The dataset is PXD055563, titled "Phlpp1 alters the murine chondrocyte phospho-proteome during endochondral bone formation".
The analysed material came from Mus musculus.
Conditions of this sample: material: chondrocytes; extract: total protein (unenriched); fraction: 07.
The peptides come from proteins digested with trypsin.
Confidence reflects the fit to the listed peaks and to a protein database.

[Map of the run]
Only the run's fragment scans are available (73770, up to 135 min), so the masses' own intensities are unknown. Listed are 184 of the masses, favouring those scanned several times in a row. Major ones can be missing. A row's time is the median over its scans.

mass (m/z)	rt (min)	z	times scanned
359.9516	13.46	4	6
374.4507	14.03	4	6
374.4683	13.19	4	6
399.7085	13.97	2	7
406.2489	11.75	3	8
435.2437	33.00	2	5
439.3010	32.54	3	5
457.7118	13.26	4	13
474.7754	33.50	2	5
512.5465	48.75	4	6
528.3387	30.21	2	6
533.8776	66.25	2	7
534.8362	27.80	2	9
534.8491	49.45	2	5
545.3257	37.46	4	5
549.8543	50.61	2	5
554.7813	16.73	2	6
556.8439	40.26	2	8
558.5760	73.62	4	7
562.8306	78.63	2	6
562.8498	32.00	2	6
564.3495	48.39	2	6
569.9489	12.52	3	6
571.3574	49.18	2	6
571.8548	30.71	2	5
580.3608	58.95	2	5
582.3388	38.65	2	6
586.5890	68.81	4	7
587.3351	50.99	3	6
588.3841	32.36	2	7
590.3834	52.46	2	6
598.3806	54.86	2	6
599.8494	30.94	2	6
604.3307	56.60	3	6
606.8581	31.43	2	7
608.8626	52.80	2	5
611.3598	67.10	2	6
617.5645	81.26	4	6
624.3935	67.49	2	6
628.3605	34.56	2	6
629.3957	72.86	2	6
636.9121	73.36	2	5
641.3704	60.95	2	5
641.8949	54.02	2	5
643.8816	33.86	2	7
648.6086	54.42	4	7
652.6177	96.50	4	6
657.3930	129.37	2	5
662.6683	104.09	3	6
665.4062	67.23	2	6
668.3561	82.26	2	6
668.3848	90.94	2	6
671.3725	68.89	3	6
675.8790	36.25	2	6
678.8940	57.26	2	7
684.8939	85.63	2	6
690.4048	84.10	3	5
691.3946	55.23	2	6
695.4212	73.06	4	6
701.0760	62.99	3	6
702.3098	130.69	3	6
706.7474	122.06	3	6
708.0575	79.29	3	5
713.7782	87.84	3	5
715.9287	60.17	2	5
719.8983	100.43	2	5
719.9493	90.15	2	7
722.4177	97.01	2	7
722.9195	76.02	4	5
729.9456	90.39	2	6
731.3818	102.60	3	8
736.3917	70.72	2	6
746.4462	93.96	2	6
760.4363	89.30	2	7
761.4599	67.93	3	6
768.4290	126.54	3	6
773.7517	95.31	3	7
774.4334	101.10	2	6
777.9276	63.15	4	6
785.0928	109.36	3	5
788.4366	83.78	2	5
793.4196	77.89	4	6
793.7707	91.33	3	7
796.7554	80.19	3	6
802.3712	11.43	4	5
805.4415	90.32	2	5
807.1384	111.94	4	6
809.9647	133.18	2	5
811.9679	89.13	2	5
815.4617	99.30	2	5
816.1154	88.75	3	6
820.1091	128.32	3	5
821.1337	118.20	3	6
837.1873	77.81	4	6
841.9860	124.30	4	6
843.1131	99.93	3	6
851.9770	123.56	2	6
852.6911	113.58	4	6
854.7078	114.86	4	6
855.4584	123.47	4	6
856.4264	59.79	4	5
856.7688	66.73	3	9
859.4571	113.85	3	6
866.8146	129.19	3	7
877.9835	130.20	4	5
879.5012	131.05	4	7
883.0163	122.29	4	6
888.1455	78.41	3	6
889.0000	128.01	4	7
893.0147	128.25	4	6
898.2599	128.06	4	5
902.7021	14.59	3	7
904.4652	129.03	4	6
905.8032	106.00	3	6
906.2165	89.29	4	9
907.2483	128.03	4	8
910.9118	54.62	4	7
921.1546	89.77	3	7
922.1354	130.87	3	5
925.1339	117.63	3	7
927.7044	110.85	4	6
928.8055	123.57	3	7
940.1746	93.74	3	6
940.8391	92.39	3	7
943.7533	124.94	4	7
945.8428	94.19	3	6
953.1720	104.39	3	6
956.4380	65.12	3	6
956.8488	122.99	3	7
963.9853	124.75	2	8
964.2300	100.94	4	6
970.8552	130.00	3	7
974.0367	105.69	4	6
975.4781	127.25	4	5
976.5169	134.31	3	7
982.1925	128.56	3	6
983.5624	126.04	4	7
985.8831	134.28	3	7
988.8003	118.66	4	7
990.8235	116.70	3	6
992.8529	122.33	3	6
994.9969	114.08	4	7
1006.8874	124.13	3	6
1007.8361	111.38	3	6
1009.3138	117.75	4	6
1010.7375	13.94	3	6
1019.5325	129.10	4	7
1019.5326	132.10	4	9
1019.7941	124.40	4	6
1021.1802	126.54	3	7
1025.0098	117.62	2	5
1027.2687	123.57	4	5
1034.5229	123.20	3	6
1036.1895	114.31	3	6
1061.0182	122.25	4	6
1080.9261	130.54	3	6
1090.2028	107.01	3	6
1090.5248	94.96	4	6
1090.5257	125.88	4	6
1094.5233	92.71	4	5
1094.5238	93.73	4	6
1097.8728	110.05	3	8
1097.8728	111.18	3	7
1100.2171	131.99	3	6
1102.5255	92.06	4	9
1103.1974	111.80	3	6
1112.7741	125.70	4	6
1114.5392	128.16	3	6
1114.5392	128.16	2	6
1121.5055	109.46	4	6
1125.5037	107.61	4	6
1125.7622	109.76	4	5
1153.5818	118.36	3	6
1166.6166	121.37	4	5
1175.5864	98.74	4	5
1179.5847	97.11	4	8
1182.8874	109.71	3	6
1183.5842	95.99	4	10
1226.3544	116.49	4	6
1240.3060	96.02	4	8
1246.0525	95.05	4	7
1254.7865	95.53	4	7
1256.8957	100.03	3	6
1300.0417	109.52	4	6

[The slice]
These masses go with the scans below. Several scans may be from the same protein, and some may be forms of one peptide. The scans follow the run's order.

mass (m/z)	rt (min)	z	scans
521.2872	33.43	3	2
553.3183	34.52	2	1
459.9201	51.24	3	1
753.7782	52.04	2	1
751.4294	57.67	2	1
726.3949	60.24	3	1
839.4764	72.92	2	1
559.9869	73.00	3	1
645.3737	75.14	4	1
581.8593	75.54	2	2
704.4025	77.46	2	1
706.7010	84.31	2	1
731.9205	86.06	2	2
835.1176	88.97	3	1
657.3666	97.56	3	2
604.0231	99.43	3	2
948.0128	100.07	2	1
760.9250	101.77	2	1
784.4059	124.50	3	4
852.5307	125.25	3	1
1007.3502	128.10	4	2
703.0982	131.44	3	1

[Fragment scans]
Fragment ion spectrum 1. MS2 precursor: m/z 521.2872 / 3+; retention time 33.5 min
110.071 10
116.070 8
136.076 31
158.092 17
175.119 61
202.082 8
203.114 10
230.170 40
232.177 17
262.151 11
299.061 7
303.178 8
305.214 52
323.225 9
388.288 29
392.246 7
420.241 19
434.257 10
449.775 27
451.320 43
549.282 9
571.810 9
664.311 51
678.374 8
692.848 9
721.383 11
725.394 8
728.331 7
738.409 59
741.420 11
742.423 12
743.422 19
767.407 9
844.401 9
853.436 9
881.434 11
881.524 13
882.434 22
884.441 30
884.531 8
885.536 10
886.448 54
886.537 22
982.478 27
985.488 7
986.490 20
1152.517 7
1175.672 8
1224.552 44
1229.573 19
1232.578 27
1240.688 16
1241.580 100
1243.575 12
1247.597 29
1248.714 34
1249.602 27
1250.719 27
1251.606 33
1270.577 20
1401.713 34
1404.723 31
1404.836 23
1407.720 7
Assigned peaks: 175.119 = y1+; 303.178 = y2+; 449.775 = y4++; 571.810 = y6++; 420.241 = b1+; 549.282 = b2+; 664.311 = b3+; 158.092 = y1-NH3+; 881.524 = y4-NH3+; 392.246 = a1+; 136.076 = immonium Y; 305.214 = cleaved tag
Shortlist: {"(+304.21)-DEDYK(+304.21)QR": 0.98}
From: Heterogeneous nuclear ribonucleoprotein U (Hnrnpu, Q8VEK3)

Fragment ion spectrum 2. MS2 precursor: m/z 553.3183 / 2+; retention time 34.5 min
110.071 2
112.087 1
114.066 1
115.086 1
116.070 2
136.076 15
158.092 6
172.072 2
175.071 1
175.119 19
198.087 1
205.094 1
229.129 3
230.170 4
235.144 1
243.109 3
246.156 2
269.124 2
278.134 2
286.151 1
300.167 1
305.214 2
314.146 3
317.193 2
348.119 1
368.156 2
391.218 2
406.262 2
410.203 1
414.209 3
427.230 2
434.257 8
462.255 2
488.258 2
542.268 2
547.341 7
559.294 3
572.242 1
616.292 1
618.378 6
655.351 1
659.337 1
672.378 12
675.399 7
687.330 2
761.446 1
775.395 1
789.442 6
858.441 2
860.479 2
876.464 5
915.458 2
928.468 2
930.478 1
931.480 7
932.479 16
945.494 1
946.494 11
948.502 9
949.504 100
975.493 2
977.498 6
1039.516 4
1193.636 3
Assigned peaks: 175.119 = y1+; 246.156 = y2+; 317.193 = y3+; 488.258 = y5+; 559.294 = y6+; 672.378 = y7+; 434.257 = b1+; 547.341 = b2+; 618.378 = b3+; 675.399 = b4+; 789.442 = b5+; 860.479 = b6+; 158.092 = y1-NH3+; 229.129 = y2-NH3+; 300.167 = y3-NH3+; 414.209 = y4-NH3+; 542.268 = y6-NH3+; 655.351 = y7-NH3+; 406.262 = a1+; 761.446 = a5+; 243.109 = AGN internal; 314.146 = AGNA internal; 112.087 = immonium R-NH3; 305.214 = cleaved tag
Shortlist: {"(+304.21)-ELAGNAAR": 0.99}
From: Histone H2AX (H2ax, P27661) (or a close relative)

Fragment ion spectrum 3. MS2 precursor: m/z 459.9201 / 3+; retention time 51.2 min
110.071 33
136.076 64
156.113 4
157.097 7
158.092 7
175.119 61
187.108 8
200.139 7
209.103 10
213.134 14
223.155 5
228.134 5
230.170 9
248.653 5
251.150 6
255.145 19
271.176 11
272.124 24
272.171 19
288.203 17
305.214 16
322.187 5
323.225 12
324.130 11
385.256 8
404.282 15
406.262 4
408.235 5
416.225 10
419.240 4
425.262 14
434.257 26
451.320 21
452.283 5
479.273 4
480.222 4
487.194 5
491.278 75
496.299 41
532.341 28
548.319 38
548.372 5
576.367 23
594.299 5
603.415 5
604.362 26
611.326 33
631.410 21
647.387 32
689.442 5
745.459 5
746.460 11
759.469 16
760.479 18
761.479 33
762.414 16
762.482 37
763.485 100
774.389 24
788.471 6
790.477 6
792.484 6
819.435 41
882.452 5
Assigned peaks: 175.119 = y1+; 288.203 = y2+; 425.262 = y3+; 213.134 = y3++; 496.299 = y4+; 248.653 = y4++; 611.326 = y5+; 774.389 = y6+; 434.257 = b1+; 491.278 = b2+; 604.362 = b3+; 882.452 = b5+; 158.092 = y1-NH3+; 271.176 = y2-NH3+; 408.235 = y3-NH3+; 479.273 = y4-NH3+; 594.299 = y5-NH3+; 406.262 = a1+; 576.367 = a3+; 209.103 = AH internal; 223.155 = HI-CO internal; 251.150 = HI internal; 322.187 = AHI internal; 324.130 = DAH internal; 487.194 = YDAH internal; 110.071 = immonium H; 136.076 = immonium Y; 305.214 = cleaved tag
Shortlist: {"(+304.21)-EGIYDAHIR": 0.99}
From: H(+)/Cl(-) exchange transporter 5 (Clcn5, Q9WVD4)

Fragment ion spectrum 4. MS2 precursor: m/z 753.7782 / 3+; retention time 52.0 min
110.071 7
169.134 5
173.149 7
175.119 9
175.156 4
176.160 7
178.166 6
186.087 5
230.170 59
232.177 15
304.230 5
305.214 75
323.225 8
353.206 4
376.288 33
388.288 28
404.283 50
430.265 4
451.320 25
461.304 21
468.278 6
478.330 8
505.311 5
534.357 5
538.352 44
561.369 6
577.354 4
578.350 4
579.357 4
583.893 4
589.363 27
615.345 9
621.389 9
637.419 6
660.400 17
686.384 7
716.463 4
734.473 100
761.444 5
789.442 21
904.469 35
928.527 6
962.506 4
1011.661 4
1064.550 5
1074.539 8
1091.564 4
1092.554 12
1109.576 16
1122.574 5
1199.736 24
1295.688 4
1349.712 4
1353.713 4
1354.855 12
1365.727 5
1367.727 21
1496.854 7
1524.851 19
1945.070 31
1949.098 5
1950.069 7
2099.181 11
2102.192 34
Assigned peaks: 451.320 = y1+; 538.352 = y2+; 637.419 = y3+; 734.473 = y4+; 583.893 = y5++; 1354.855 = y7+; 404.283 = b1+; 461.304 = b2+; 589.363 = b3+; 660.400 = b4+; 789.442 = b5+; 904.469 = b6+; 1092.554 = b8+; 1524.851 = b9+; 716.463 = y4-H2O+; 1074.539 = b8-H2O+; 376.288 = a1+; 561.369 = a3+; 761.444 = a5+; 1064.550 = a8+; 1496.854 = a9+; 186.087 = GQ internal; 534.357 = TK(+304.21) internal; 621.389 = STK(+304.21) internal; 305.214 = cleaved tag
Shortlist: {"(+304.21)-VGQAEDSTK(+304.21)PVSK(+304.21) with an M+1 precursor": 0.99}
From: Nuclear pore complex protein Nup214 (Nup214, Q80U93)

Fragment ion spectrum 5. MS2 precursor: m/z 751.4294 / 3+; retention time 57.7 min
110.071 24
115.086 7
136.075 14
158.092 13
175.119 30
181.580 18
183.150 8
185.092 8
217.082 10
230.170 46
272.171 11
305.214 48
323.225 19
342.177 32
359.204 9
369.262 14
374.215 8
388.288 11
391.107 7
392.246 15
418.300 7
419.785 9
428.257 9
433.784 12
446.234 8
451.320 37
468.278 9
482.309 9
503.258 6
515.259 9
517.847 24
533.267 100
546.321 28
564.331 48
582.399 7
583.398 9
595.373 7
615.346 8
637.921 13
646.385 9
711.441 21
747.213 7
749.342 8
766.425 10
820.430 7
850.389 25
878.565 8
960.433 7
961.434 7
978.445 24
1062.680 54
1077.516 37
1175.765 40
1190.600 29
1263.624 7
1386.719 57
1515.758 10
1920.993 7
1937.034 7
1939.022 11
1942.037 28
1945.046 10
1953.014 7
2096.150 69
Assigned peaks: 175.119 = y1+; 359.204 = y3+; 446.234 = y4+; 533.267 = y5+; 749.342 = y7+; 850.389 = y8+; 978.445 = y9+; 1077.516 = y10+; 1190.600 = y11+; 1386.719 = y13+; 1515.758 = y14+; 369.262 = b1++; 433.784 = b2++; 482.309 = b3++; 1062.680 = b4+; 1175.765 = b5+; 637.921 = b6++; 158.092 = y1-NH3+; 342.177 = y3-NH3+; 515.259 = y5-H2O+; 960.433 = y9-H2O+; 185.092 = SP internal; 217.082 = TD internal; 305.214 = cleaved tag; 961.434 = y9-H2O+ isotope
Shortlist: {"(+304.21)-K(+304.21)EPVLVQTTDSSPSR": 0.99}
From: Nuclear pore complex protein Nup214 (Nup214, Q80U93)

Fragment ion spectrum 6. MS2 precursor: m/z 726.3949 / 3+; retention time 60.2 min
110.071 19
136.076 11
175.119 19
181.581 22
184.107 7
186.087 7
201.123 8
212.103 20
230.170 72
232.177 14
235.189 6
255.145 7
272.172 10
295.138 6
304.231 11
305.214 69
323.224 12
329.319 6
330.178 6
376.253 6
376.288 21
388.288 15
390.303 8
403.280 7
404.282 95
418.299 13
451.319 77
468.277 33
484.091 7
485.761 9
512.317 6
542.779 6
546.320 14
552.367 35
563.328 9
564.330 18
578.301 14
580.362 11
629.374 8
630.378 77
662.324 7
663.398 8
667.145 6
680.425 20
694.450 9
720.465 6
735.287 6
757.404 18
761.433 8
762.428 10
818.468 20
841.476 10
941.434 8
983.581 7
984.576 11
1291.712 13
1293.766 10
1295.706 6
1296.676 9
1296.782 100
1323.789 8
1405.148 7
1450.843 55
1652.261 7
Assigned peaks: 451.319 = y1+; 552.367 = y2+; 680.425 = y3+; 404.282 = b1+; 630.378 = b3+; 841.476 = b5+; 663.398 = y3-NH3+; 376.288 = a1+; 305.214 = cleaved tag
Shortlist: {"(+304.21)-VPEPNENAGDAVQTK(+304.21)": 0.90}
From: Pogo transposable element with ZNF domain (Pogz, Q8BZH4)

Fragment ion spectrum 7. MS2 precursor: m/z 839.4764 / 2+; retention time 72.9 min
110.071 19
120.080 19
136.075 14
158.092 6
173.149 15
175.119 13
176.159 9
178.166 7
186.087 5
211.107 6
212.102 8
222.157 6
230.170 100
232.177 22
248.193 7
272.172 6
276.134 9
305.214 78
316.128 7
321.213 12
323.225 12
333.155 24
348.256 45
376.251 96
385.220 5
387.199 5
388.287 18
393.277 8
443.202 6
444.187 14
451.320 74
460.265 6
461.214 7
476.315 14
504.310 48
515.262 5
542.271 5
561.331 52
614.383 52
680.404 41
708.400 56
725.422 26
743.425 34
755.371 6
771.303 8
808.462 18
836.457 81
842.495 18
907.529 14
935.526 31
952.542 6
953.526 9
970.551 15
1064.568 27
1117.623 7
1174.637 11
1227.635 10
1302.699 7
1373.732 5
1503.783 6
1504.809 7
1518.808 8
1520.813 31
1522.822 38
Assigned peaks: 451.320 = y1+; 614.383 = y2+; 743.425 = y3+; 842.495 = y4+; 970.551 = y5+; 1117.623 = y6+; 1174.637 = y7+; 1302.699 = y8+; 376.251 = b1+; 504.310 = b2+; 561.331 = b3+; 708.400 = b4+; 836.457 = b5+; 935.526 = b6+; 1064.568 = b7+; 1227.635 = b8+; 952.542 = y5-H2O+; 953.526 = y5-NH3+; 348.256 = a1+; 476.315 = a2+; 680.404 = a4+; 808.462 = a5+; 907.529 = a6+; 158.092 = QG-CO internal; 186.087 = QG internal; 276.134 = FQ internal; 333.155 = QGF internal; 461.214 = QGFQ internal; 120.080 = immonium F; 136.075 = immonium Y; 305.214 = cleaved tag
Shortlist: {"(+304.21)-AQGFQVEYK(+304.21)": 0.99}
From: Double-stranded RNA-binding protein Staufen homolog 1 (Stau1, Q9Z108)

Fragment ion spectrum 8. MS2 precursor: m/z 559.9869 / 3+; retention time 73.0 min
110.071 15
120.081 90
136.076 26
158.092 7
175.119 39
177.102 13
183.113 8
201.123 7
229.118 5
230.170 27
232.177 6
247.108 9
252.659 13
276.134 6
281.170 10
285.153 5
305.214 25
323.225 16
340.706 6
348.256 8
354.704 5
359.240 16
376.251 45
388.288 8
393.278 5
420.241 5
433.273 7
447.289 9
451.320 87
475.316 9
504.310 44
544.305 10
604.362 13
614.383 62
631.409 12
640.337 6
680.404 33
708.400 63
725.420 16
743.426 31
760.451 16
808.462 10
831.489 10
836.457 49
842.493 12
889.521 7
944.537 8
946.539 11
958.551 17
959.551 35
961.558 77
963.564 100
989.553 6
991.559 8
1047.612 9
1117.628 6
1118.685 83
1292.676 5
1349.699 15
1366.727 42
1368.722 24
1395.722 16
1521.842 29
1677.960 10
Same neutral mass as scan 7, at another charge and at about the same time. Shared peaks include that scan's b2+, b4+, b5+, y1+, y2+, y3+, y4+ and y6+.
Assigned peaks: 451.320 = y1+; 614.383 = y2+; 743.426 = y3+; 842.493 = y4+; 1117.628 = y6+; 376.251 = b1+; 504.310 = b2+; 708.400 = b4+; 836.457 = b5+; 725.420 = y3-H2O+; 544.305 = b3-NH3+; 348.256 = a1+; 680.404 = a4+; 808.462 = a5+; 120.081 = immonium F; 136.076 = immonium Y; 305.214 = cleaved tag
Shortlist: {"(+304.21)-AQGFQVEYK(+304.21)": 0.99}
From: Double-stranded RNA-binding protein Staufen homolog 1 (Stau1, Q9Z108)

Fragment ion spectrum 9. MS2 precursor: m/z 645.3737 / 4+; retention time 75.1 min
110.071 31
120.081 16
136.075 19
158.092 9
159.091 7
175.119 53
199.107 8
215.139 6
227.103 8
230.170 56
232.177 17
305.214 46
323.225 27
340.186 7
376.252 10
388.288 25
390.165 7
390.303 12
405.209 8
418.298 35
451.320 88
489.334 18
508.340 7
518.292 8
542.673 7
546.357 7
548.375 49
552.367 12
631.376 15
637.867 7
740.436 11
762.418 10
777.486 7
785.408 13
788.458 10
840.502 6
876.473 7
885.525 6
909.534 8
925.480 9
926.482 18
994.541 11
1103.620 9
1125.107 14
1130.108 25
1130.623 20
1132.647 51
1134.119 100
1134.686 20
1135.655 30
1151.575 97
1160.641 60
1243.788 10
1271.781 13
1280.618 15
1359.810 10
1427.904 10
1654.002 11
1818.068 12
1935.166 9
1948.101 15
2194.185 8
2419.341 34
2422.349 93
Assigned peaks: 175.119 = y1+; 405.209 = y3+; 518.292 = y4+; 631.376 = y5+; 762.418 = y6+; 925.480 = y7+; 1151.575 = y9+; 1280.618 = y10+; 1427.904 = b4+; 1654.002 = b6+; 1948.101 = b8+; 158.092 = y1-NH3+; 136.075 = immonium Y; 305.214 = cleaved tag
Shortlist: {"(+304.21)-K(+304.21)EK(+304.21)EPEYMLLTER": 0.99}
From: Double-stranded RNA-binding protein Staufen homolog 1 (Stau1, Q9Z108)

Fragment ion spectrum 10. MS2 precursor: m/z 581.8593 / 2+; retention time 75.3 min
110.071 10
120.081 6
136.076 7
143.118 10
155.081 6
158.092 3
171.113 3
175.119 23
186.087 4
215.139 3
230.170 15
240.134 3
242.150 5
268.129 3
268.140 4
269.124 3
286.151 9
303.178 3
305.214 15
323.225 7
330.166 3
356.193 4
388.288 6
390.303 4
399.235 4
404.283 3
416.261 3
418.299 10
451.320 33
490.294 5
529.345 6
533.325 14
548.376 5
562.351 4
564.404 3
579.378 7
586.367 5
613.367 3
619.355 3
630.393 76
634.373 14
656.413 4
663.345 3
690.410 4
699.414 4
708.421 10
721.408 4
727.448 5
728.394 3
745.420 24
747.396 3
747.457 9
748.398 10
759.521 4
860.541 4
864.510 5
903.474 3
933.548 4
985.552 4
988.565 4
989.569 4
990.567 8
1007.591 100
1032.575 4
Assigned peaks: 175.119 = y1+; 303.178 = y2+; 416.261 = y3+; 529.345 = y4+; 630.393 = y5+; 745.420 = y6+; 418.299 = b1+; 533.325 = b2+; 634.373 = b3+; 747.457 = b4+; 860.541 = b5+; 158.092 = y1-NH3+; 286.151 = y2-NH3+; 399.235 = y3-NH3+; 613.367 = y5-NH3+; 728.394 = y6-NH3+; 390.303 = a1+; 330.166 = N(+0.98)TL internal; 305.214 = cleaved tag
Shortlist: {"(+304.21)-LN(+0.98)TLLQR": 0.99}
From: Heterogeneous nuclear ribonucleoprotein U (Hnrnpu, Q8VEK3)

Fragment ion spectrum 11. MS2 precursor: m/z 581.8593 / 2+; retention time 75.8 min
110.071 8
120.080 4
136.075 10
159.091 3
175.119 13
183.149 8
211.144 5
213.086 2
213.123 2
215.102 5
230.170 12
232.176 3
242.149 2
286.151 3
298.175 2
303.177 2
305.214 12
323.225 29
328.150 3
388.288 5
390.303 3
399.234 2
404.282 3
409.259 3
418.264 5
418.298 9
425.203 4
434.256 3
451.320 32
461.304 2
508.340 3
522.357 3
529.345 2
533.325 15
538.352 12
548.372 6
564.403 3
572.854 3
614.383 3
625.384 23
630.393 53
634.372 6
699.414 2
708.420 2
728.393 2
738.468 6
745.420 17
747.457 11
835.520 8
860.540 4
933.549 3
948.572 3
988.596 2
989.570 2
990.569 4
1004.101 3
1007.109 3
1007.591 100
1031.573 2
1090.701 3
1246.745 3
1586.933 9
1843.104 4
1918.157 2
Same precursor as scan 10 and at about the same time. The peaks in common include scan 10's b3+, b4+, b5+, y1+, y2+, y4+, y5+ and y6+.
Assigned peaks: 175.119 = y1+; 303.177 = y2+; 529.345 = y4+; 630.393 = y5+; 745.420 = y6+; 418.298 = b1+; 533.325 = b2+; 634.372 = b3+; 747.457 = b4+; 860.540 = b5+; 988.596 = b6+; 286.151 = y2-NH3+; 399.234 = y3-NH3+; 728.393 = y6-NH3+; 390.303 = a1+; 572.854 = parent-H2O++; 305.214 = cleaved tag
Shortlist: {"(+304.21)-LN(+0.98)TLLQR": 0.99}
From: Heterogeneous nuclear ribonucleoprotein U (Hnrnpu, Q8VEK3)

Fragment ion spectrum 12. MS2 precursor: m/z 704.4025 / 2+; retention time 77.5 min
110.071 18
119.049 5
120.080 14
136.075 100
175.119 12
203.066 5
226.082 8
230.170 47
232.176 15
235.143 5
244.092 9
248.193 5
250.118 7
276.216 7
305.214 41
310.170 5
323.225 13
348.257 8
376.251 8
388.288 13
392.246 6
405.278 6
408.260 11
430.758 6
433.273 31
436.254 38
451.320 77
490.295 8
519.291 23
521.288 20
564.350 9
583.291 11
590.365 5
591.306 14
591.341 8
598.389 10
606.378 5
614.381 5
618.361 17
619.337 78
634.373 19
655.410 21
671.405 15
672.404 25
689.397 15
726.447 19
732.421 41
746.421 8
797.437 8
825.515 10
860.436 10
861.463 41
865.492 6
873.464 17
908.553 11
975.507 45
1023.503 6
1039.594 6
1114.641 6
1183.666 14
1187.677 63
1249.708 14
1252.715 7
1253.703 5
Assigned peaks: 451.320 = y1+; 598.389 = y2+; 655.410 = y3+; 726.447 = y4+; 825.515 = y5+; 436.254 = b1+; 583.291 = b2+; 908.553 = y6-CH4SO+; 519.291 = b2-CH4SO+; 618.361 = b3-CH4SO+; 689.397 = b4-CH4SO+; 746.421 = b5-CH4SO+; 408.260 = a1+; 672.404 = parent-CH4SO++; 120.080 = immonium F; 305.214 = cleaved tag
Shortlist: {"(+304.21)-MM(+15.99)VAGFK(+304.21)": 0.98}
From: Heterogeneous nuclear ribonucleoprotein U (Hnrnpu, Q8VEK3)
Apparently also in the isolation window: (+304.21)-QGELENYVSDGYK(+304.21) [z=3] - 490.295 = b2+; 614.381 = y2+; 619.337 = b3+; 671.405 = y3+; 732.421 = b4+; 861.463 = b5+; 873.464 = y5+; 975.507 = b6+

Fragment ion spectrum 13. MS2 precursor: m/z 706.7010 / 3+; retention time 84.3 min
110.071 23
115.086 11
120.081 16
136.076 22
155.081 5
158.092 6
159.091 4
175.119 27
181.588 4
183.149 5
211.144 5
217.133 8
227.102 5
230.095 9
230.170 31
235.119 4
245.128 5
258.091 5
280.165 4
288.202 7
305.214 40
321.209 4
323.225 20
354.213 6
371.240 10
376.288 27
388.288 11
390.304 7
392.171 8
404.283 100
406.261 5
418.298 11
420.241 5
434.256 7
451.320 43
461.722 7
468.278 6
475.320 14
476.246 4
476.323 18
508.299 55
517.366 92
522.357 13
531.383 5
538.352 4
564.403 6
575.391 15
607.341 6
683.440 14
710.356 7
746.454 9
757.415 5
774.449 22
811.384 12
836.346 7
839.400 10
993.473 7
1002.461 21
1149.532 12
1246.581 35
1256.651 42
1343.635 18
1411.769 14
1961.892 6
Assigned peaks: 175.119 = y1+; 371.240 = y3+; 508.299 = y4+; 710.356 = y6+; 839.400 = y7+; 1002.461 = y8+; 1149.532 = y9+; 1246.581 = y10+; 1343.635 = y11+; 404.283 = b1+; 517.366 = b2+; 774.449 = b4+; 158.092 = y1-NH3+; 354.213 = y3-NH3+; 376.288 = a1+; 746.454 = a4+; 183.149 = IP-CO internal; 211.144 = IP internal; 217.133 = PF-CO internal; 230.095 = PC(+57.02)-CO internal; 235.119 = HP internal; 245.128 = PF internal; 258.091 = PC(+57.02) internal; 110.071 = immonium H; 120.081 = immonium F; 136.076 = immonium Y; 305.214 = cleaved tag
Shortlist: {"(+304.21)-VIPC(+57.02)PPFYESDHPVR with an M+1 precursor": 0.99}
From: Nuclear pore complex protein Nup214 (Nup214, Q80U93)

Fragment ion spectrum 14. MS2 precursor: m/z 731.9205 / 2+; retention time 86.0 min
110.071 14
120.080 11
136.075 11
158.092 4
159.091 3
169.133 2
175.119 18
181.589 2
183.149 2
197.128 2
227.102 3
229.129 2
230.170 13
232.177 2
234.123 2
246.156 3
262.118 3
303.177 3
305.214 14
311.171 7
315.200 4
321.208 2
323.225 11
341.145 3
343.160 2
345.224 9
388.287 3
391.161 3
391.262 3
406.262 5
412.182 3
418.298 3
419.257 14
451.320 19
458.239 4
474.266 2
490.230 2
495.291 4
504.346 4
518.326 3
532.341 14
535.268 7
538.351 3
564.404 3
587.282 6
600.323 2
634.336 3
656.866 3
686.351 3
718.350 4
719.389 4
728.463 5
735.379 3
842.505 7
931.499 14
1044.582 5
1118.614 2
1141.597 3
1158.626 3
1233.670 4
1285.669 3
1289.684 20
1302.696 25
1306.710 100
Assigned peaks: 175.119 = y1+; 246.156 = y2+; 345.224 = y3+; 474.266 = y4+; 311.171 = y5++; 735.379 = y6+; 931.499 = y8+; 1044.582 = y9+; 419.257 = b1+; 532.341 = b2+; 728.463 = b4+; 842.505 = b5+; 1118.614 = b7+; 158.092 = y1-NH3+; 229.129 = y2-NH3+; 718.350 = y6-NH3+; 391.262 = a1+; 504.346 = a2+; 391.161 = NFE internal; 458.239 = PVNF internal; 490.230 = VNFE internal; 587.282 = PVNFE internal; 686.351 = PVNFEV internal; 120.080 = immonium F; 305.214 = cleaved tag
Shortlist: {"(+304.21)-NLPVNFEVAR": 0.99}
From: Double-stranded RNA-binding protein Staufen homolog 1 (Stau1, Q9Z108)

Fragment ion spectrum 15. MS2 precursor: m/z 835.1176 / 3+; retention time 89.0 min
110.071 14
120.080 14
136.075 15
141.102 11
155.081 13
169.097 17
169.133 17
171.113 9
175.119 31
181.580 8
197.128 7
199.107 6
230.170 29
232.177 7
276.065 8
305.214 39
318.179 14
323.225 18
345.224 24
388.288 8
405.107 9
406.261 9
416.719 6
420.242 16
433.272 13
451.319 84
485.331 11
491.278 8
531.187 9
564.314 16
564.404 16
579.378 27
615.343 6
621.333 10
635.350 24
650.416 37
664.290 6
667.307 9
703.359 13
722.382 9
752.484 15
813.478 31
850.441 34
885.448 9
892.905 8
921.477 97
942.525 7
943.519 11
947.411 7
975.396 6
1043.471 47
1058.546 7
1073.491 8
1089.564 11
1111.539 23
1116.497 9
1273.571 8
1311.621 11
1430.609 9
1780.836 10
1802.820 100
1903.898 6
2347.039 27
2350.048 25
Assigned peaks: 451.319 = y1+; 564.404 = y2+; 752.484 = y4+; 433.272 = b1+; 564.314 = b2+; 635.350 = b3+; 722.382 = b4+; 850.441 = b5+; 921.477 = b6+; 1089.564 = b8+; 305.214 = cleaved tag
Shortlist: {"(+304.21)-QMASQAPAMSTLTESTLK(+304.21)": 0.99}
From: Nuclear pore complex protein Nup214 (Nup214, Q80U93)

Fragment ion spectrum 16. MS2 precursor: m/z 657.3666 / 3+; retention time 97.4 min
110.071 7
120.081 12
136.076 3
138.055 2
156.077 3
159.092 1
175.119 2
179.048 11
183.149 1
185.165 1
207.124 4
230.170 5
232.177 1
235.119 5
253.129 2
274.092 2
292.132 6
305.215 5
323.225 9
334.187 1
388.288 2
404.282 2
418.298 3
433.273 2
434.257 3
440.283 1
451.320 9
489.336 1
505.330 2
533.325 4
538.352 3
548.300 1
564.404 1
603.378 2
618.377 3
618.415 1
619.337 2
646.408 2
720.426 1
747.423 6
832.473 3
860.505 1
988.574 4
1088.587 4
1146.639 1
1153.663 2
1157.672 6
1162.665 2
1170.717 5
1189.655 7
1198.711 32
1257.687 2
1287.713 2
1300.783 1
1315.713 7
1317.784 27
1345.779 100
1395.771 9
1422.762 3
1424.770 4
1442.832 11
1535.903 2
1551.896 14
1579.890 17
Assigned peaks: 179.048 = y1+; 292.132 = y2+; 434.257 = b1+; 533.325 = b2+; 646.408 = b3+; 832.473 = b5+; 988.574 = b6+; 1198.711 = b8+; 1345.779 = b9+; 1442.832 = b10+; 1579.890 = b11+; 505.330 = a2+; 618.415 = a3+; 1170.717 = a8+; 1317.784 = a9+; 1551.896 = a11+; 207.124 = PH-CO internal; 235.119 = PH internal; 334.187 = PHV internal; 110.071 = immonium H; 120.081 = immonium F; 305.215 = cleaved tag
Shortlist: {"(+304.21)-EVLADRPLFPHVLC(+57.02)": 0.99}
From: Heterogeneous nuclear ribonucleoprotein U (Hnrnpu, Q8VEK3)

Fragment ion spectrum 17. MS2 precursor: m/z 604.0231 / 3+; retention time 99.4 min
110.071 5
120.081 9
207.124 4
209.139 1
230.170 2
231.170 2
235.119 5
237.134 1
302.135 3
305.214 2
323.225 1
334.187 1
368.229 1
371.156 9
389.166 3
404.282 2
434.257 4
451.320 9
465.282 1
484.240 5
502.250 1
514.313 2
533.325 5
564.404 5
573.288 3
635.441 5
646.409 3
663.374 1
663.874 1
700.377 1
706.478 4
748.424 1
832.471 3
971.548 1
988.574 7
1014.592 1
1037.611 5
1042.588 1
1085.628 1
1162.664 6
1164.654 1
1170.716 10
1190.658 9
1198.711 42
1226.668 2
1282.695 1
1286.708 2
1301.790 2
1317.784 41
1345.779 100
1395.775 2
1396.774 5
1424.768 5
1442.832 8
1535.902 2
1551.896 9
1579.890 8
Relative to scan 16, the neutral mass is about 160.03 Da lighter. Shared peaks include that scan's b2+, b3+, b5+, b6+, b8+, b9+, b10+ and b11+.
Assigned peaks: 231.170 = y2+; 368.229 = y3+; 465.282 = y4+; 1164.654 = y10+; 434.257 = b1+; 533.325 = b2+; 646.409 = b3+; 832.471 = b5+; 988.574 = b6+; 1085.628 = b7+; 1198.711 = b8+; 1345.779 = b9+; 1442.832 = b10+; 1579.890 = b11+; 971.548 = b6-NH3+; 1170.716 = a8+; 1317.784 = a9+; 1551.896 = a11+; 207.124 = PH-CO internal; 209.139 = HV-CO internal; 235.119 = PH internal; 237.134 = HV internal; 334.187 = PHV internal; 514.313 = RPLF internal; 110.071 = immonium H; 120.081 = immonium F; 305.214 = cleaved tag
Shortlist: {"(+304.21)-EVLADRPLFPHVL": 0.99}
From: Heterogeneous nuclear ribonucleoprotein U (Hnrnpu, Q8VEK3)

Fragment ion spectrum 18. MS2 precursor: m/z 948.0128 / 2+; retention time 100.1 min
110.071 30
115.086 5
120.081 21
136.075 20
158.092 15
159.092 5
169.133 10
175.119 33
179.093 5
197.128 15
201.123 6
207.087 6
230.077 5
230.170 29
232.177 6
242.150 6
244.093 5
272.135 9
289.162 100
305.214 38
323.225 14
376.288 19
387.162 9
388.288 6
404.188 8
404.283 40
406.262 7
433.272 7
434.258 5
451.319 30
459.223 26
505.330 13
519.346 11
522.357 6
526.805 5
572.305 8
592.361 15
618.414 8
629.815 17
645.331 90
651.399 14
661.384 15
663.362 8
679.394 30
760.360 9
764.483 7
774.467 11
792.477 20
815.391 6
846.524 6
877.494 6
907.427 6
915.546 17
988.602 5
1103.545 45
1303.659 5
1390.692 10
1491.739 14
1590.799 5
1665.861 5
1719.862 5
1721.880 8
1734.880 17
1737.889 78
Assigned peaks: 175.119 = y1+; 289.162 = y3+; 404.188 = y4+; 645.331 = y6+; 760.360 = y7+; 907.427 = y8+; 1103.545 = y10+; 1303.659 = y12+; 1390.692 = y13+; 1491.739 = y14+; 404.283 = b1+; 505.330 = b2+; 592.361 = b3+; 679.394 = b4+; 792.477 = b5+; 988.602 = b7+; 158.092 = y1-NH3+; 272.135 = y3-NH3+; 387.162 = y4-NH3+; 661.384 = b4-H2O+; 774.467 = b5-H2O+; 376.288 = a1+; 651.399 = a4+; 764.483 = a5+; 169.133 = PV-CO internal; 197.128 = PV internal; 201.123 = SI internal; 230.077 = DGG internal; 242.150 = LQ internal; 244.093 = QD internal; 459.223 = PVFD internal; 572.305 = PVFDL internal; 120.081 = immonium F; 305.214 = cleaved tag
Shortlist: {"(+304.21)-VTSSIPVFDLQDGGR": 0.99}
From: Pogo transposable element with ZNF domain (Pogz, Q8BZH4)

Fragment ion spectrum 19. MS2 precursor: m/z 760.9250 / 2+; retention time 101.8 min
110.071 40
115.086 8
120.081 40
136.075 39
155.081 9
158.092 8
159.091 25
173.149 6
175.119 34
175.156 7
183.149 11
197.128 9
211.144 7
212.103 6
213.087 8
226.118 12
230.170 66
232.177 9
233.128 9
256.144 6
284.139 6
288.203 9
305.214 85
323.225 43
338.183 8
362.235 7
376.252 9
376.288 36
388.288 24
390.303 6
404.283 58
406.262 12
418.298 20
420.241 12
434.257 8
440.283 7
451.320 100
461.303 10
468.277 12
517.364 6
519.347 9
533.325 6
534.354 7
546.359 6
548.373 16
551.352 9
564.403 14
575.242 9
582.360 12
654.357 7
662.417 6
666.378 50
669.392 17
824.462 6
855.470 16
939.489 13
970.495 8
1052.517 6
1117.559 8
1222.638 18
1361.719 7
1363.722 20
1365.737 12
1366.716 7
Assigned peaks: 451.320 = y1+; 582.360 = y2+; 669.392 = y3+; 855.470 = y4+; 970.495 = y5+; 1117.559 = y6+; 404.283 = b1+; 551.352 = b2+; 666.378 = b3+; 939.489 = b5+; 1052.517 = b6-H2O+; 376.288 = a1+; 120.081 = immonium F; 159.091 = immonium W; 305.214 = cleaved tag
Shortlist: {"(+304.21)-VFDWSMK(+304.21)": 0.99}
From: Pogo transposable element with ZNF domain (Pogz, Q8BZH4)

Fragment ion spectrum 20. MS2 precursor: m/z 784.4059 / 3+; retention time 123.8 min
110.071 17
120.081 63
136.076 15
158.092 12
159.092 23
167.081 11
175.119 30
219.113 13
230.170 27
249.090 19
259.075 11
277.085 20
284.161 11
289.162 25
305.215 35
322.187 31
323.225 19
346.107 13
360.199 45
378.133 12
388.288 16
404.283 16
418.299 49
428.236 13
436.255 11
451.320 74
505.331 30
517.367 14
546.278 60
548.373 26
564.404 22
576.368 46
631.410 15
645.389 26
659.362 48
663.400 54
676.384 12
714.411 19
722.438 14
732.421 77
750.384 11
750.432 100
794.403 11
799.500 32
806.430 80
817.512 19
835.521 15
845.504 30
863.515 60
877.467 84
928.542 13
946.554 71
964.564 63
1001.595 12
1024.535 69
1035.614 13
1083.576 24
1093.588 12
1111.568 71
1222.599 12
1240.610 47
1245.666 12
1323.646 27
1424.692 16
Assigned peaks: 175.119 = y1+; 289.162 = y3+; 360.199 = y4+; 546.278 = y5+; 659.362 = y6+; 806.430 = y7+; 877.467 = y8+; 1024.535 = y9+; 1111.568 = y10+; 1240.610 = y11+; 418.299 = b1+; 505.331 = b2+; 576.368 = b3+; 663.400 = b4+; 750.432 = b5+; 863.515 = b6+; 964.564 = b7+; 158.092 = y1-NH3+; 1222.599 = y11-H2O+; 1323.646 = y12-CH4SO+; 1424.692 = y13-CH4SO+; 645.389 = b4-H2O+; 732.421 = b5-H2O+; 845.504 = b6-H2O+; 946.554 = b7-H2O+; 1093.588 = b8-H2O+; 548.373 = a3+; 722.438 = a5+; 835.521 = a6+; 219.113 = FA internal; 249.090 = TM(+15.99) internal; 259.075 = M(+15.99)E-H2O internal; 277.085 = M(+15.99)E internal; 378.133 = TM(+15.99)E internal; 120.081 = immonium F; 159.092 = immonium W; 305.215 = cleaved tag
Shortlist: {"(+304.21)-LSASSLTM(+15.99)ESFAFLWAGGR": 0.99}
From: Heterogeneous nuclear ribonucleoprotein U (Hnrnpu, Q8VEK3)

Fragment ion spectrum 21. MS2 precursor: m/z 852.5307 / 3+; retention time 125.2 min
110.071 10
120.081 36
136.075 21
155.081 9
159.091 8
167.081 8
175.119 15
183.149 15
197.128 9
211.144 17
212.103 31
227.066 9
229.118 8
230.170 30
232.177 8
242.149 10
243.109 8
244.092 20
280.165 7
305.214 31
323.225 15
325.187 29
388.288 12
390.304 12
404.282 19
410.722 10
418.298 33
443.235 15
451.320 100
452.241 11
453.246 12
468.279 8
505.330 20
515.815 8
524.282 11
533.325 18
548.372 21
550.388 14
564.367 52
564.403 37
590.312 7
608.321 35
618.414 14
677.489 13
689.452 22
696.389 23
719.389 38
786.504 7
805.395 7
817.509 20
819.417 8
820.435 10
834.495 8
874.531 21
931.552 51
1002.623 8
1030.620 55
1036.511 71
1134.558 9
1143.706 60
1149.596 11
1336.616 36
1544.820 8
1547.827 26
Assigned peaks: 451.320 = y1+; 564.367 = y2+; 404.282 = b1+; 505.330 = b2+; 618.414 = b3+; 689.452 = b4+; 817.509 = b5+; 874.531 = b6+; 931.552 = b7+; 1030.620 = b8+; 1143.706 = b9+; 1002.623 = a8+; 243.109 = QGG internal; 325.187 = LPN internal; 453.246 = PNIQ internal; 524.282 = PNIQA internal; 305.214 = cleaved tag
Shortlist: {"(+304.21)-VTIAQGGVLPNIQAVLLP(+15.99)K(+304.21)": 0.65, "(+304.21)-VTIAQGGVLP(+15.99)NIQAVLLPK(+304.21)": 0.10, "none of these": 0.25}
From: Histone H2AX (H2ax, P27661) (or a close relative), if the peptide is right

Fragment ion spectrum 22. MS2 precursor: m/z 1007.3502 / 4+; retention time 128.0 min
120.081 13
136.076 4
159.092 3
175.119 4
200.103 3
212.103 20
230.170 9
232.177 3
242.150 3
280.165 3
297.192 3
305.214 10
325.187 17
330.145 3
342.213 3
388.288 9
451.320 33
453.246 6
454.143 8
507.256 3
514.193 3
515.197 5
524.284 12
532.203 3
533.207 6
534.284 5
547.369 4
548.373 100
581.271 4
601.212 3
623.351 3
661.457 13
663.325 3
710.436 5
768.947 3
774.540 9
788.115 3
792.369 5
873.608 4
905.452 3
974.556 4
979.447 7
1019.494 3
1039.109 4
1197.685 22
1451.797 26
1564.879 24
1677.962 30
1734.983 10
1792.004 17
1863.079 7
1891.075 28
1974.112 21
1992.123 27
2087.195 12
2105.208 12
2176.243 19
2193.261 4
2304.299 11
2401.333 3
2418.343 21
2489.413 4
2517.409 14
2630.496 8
Assigned peaks: 451.320 = y1+; 548.373 = y2+; 661.457 = y3+; 774.540 = y4+; 873.608 = y5+; 534.284 = b2+; 663.325 = b3+; 792.369 = b4+; 905.452 = b5+; 1019.494 = b6+; 1451.797 = b7+; 1564.879 = b8+; 1677.962 = b9+; 1734.983 = b10+; 1792.004 = b11+; 1891.075 = b12+; 1992.123 = b13+; 2105.208 = b14+; 2176.243 = b15+; 2304.299 = b16+; 2418.343 = b18+; 2517.409 = b19+; 2630.496 = b20+; 1974.112 = b13-H2O+; 2087.195 = b14-H2O+; 2401.333 = b18-NH3+; 1863.079 = a12+; 2489.413 = a19+; 200.103 = AQ internal; 212.103 = PN internal; 242.150 = IQ internal; 325.187 = LPN internal; 453.246 = PNIQ internal; 524.284 = PNIQA internal; 623.351 = PNIQAV internal; 305.214 = cleaved tag
Shortlist: {"(+304.21)-NDEELNK(+304.21)LLGGVTIAQGGVLPNIQAVLLPK(+304.21)": 0.99}
From: Histone H2AX (H2ax, P27661) (or a close relative)

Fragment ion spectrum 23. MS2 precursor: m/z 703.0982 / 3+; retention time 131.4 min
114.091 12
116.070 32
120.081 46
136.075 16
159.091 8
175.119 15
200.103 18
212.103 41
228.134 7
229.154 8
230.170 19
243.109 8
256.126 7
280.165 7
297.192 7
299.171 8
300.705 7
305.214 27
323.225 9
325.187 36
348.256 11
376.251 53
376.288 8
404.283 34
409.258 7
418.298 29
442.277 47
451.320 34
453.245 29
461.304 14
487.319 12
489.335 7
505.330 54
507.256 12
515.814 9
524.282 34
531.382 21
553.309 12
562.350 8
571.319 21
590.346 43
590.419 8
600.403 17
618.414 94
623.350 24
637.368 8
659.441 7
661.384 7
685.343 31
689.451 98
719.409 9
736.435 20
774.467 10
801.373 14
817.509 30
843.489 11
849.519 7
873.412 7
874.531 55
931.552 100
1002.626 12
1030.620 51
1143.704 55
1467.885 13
Assigned peaks: 116.070 = y1+; 229.154 = y2+; 404.283 = b1+; 505.330 = b2+; 618.414 = b3+; 689.451 = b4+; 817.509 = b5+; 874.531 = b6+; 931.552 = b7+; 1030.620 = b8+; 1143.704 = b9+; 1467.885 = b12+; 487.319 = b2-H2O+; 600.403 = b3-H2O+; 376.288 = a1+; 590.419 = a3+; 1002.626 = a8+; 200.103 = AQ internal; 212.103 = PN internal; 228.134 = NI internal; 243.109 = QGG internal; 299.171 = QAV internal; 325.187 = LPN internal; 453.245 = PNIQ internal; 524.282 = PNIQA internal; 623.350 = PNIQAV internal; 305.214 = cleaved tag
Shortlist: {"(+304.21)-VTIAQGGVLPNIQAVLLP": 0.99}
From: Histone H2AX (H2ax, P27661) (or a close relative)

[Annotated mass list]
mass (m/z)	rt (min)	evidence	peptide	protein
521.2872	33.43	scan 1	(+304.21)-DEDYK(+304.21)QR	Hnrnpu
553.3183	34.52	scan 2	(+304.21)-ELAGNAAR	H2ax (or a close relative)
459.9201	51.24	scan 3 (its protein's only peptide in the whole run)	(+304.21)-EGIYDAHIR	Clcn5 (rests on one peptide)
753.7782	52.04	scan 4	(+304.21)-VGQAEDSTK(+304.21)PVSK(+304.21) with an M+1 precursor	Nup214
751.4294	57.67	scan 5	(+304.21)-K(+304.21)EPVLVQTTDSSPSR	Nup214
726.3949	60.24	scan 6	(+304.21)-VPEPNENAGDAVQTK(+304.21)	Pogz
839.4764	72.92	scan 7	(+304.21)-AQGFQVEYK(+304.21)	Stau1
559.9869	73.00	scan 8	(+304.21)-AQGFQVEYK(+304.21)	Stau1
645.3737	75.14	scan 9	(+304.21)-K(+304.21)EK(+304.21)EPEYMLLTER	Stau1
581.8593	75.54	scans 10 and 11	(+304.21)-LN(+0.98)TLLQR	Hnrnpu
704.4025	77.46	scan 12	(+304.21)-MM(+15.99)VAGFK(+304.21)	Hnrnpu
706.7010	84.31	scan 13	(+304.21)-VIPC(+57.02)PPFYESDHPVR with an M+1 precursor	Nup214
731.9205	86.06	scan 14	(+304.21)-NLPVNFEVAR	Stau1
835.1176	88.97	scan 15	(+304.21)-QMASQAPAMSTLTESTLK(+304.21)	Nup214
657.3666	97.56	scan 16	(+304.21)-EVLADRPLFPHVLC(+57.02)	Hnrnpu
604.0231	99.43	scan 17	(+304.21)-EVLADRPLFPHVL	Hnrnpu
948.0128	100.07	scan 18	(+304.21)-VTSSIPVFDLQDGGR	Pogz
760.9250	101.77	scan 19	(+304.21)-VFDWSMK(+304.21)	Pogz
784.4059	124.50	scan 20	(+304.21)-LSASSLTM(+15.99)ESFAFLWAGGR	Hnrnpu
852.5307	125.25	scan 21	(+304.21)-VTIAQGGVLPNIQAVLLP(+15.99)K(+304.21) (uncertain)	H2ax (or a close relative), if the peptide is right
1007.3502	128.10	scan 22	(+304.21)-NDEELNK(+304.21)LLGGVTIAQGGVLPNIQAVLLPK(+304.21)	H2ax (or a close relative)
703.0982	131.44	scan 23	(+304.21)-VTIAQGGVLPNIQAVLLP	H2ax (or a close relative)

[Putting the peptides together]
- Scans 1, 10, 11, 12, 16, 17 and 20: 6 peptides of Heterogeneous nuclear ribonucleoprotein U (Hnrnpu, Q8VEK3). These scans cover residues 282-300, 413-426, 513-519, 528-534 and 586-592 of its 800 residues.
- Scans 2, 22 and 23: 3 peptides of Histone H2AX (H2ax, P27661). These scans cover residues 65-72 and 90-119 of its 143 residues. Each could also come from a close relative. Scan 21 may belong here too.
- Scans 4, 5, 13 and 15: 4 peptides of Nuclear pore complex protein Nup214 (Nup214, Q80U93). These scans cover residues 228-242, 1106-1123, 1351-1363 and 1549-1563 of its 2085 residues.
- Scans 6, 18 and 19: 3 peptides of Pogo transposable element with ZNF domain (Pogz, Q8BZH4). These scans cover residues 357-371, 447-461 and 861-867 of its 1409 residues.
- Scans 7, 8, 9 and 14: 3 peptides of Double-stranded RNA-binding protein Staufen homolog 1 (Stau1, Q9Z108). These scans cover residues 109-118, 209-221 and 409-417 of its 487 residues.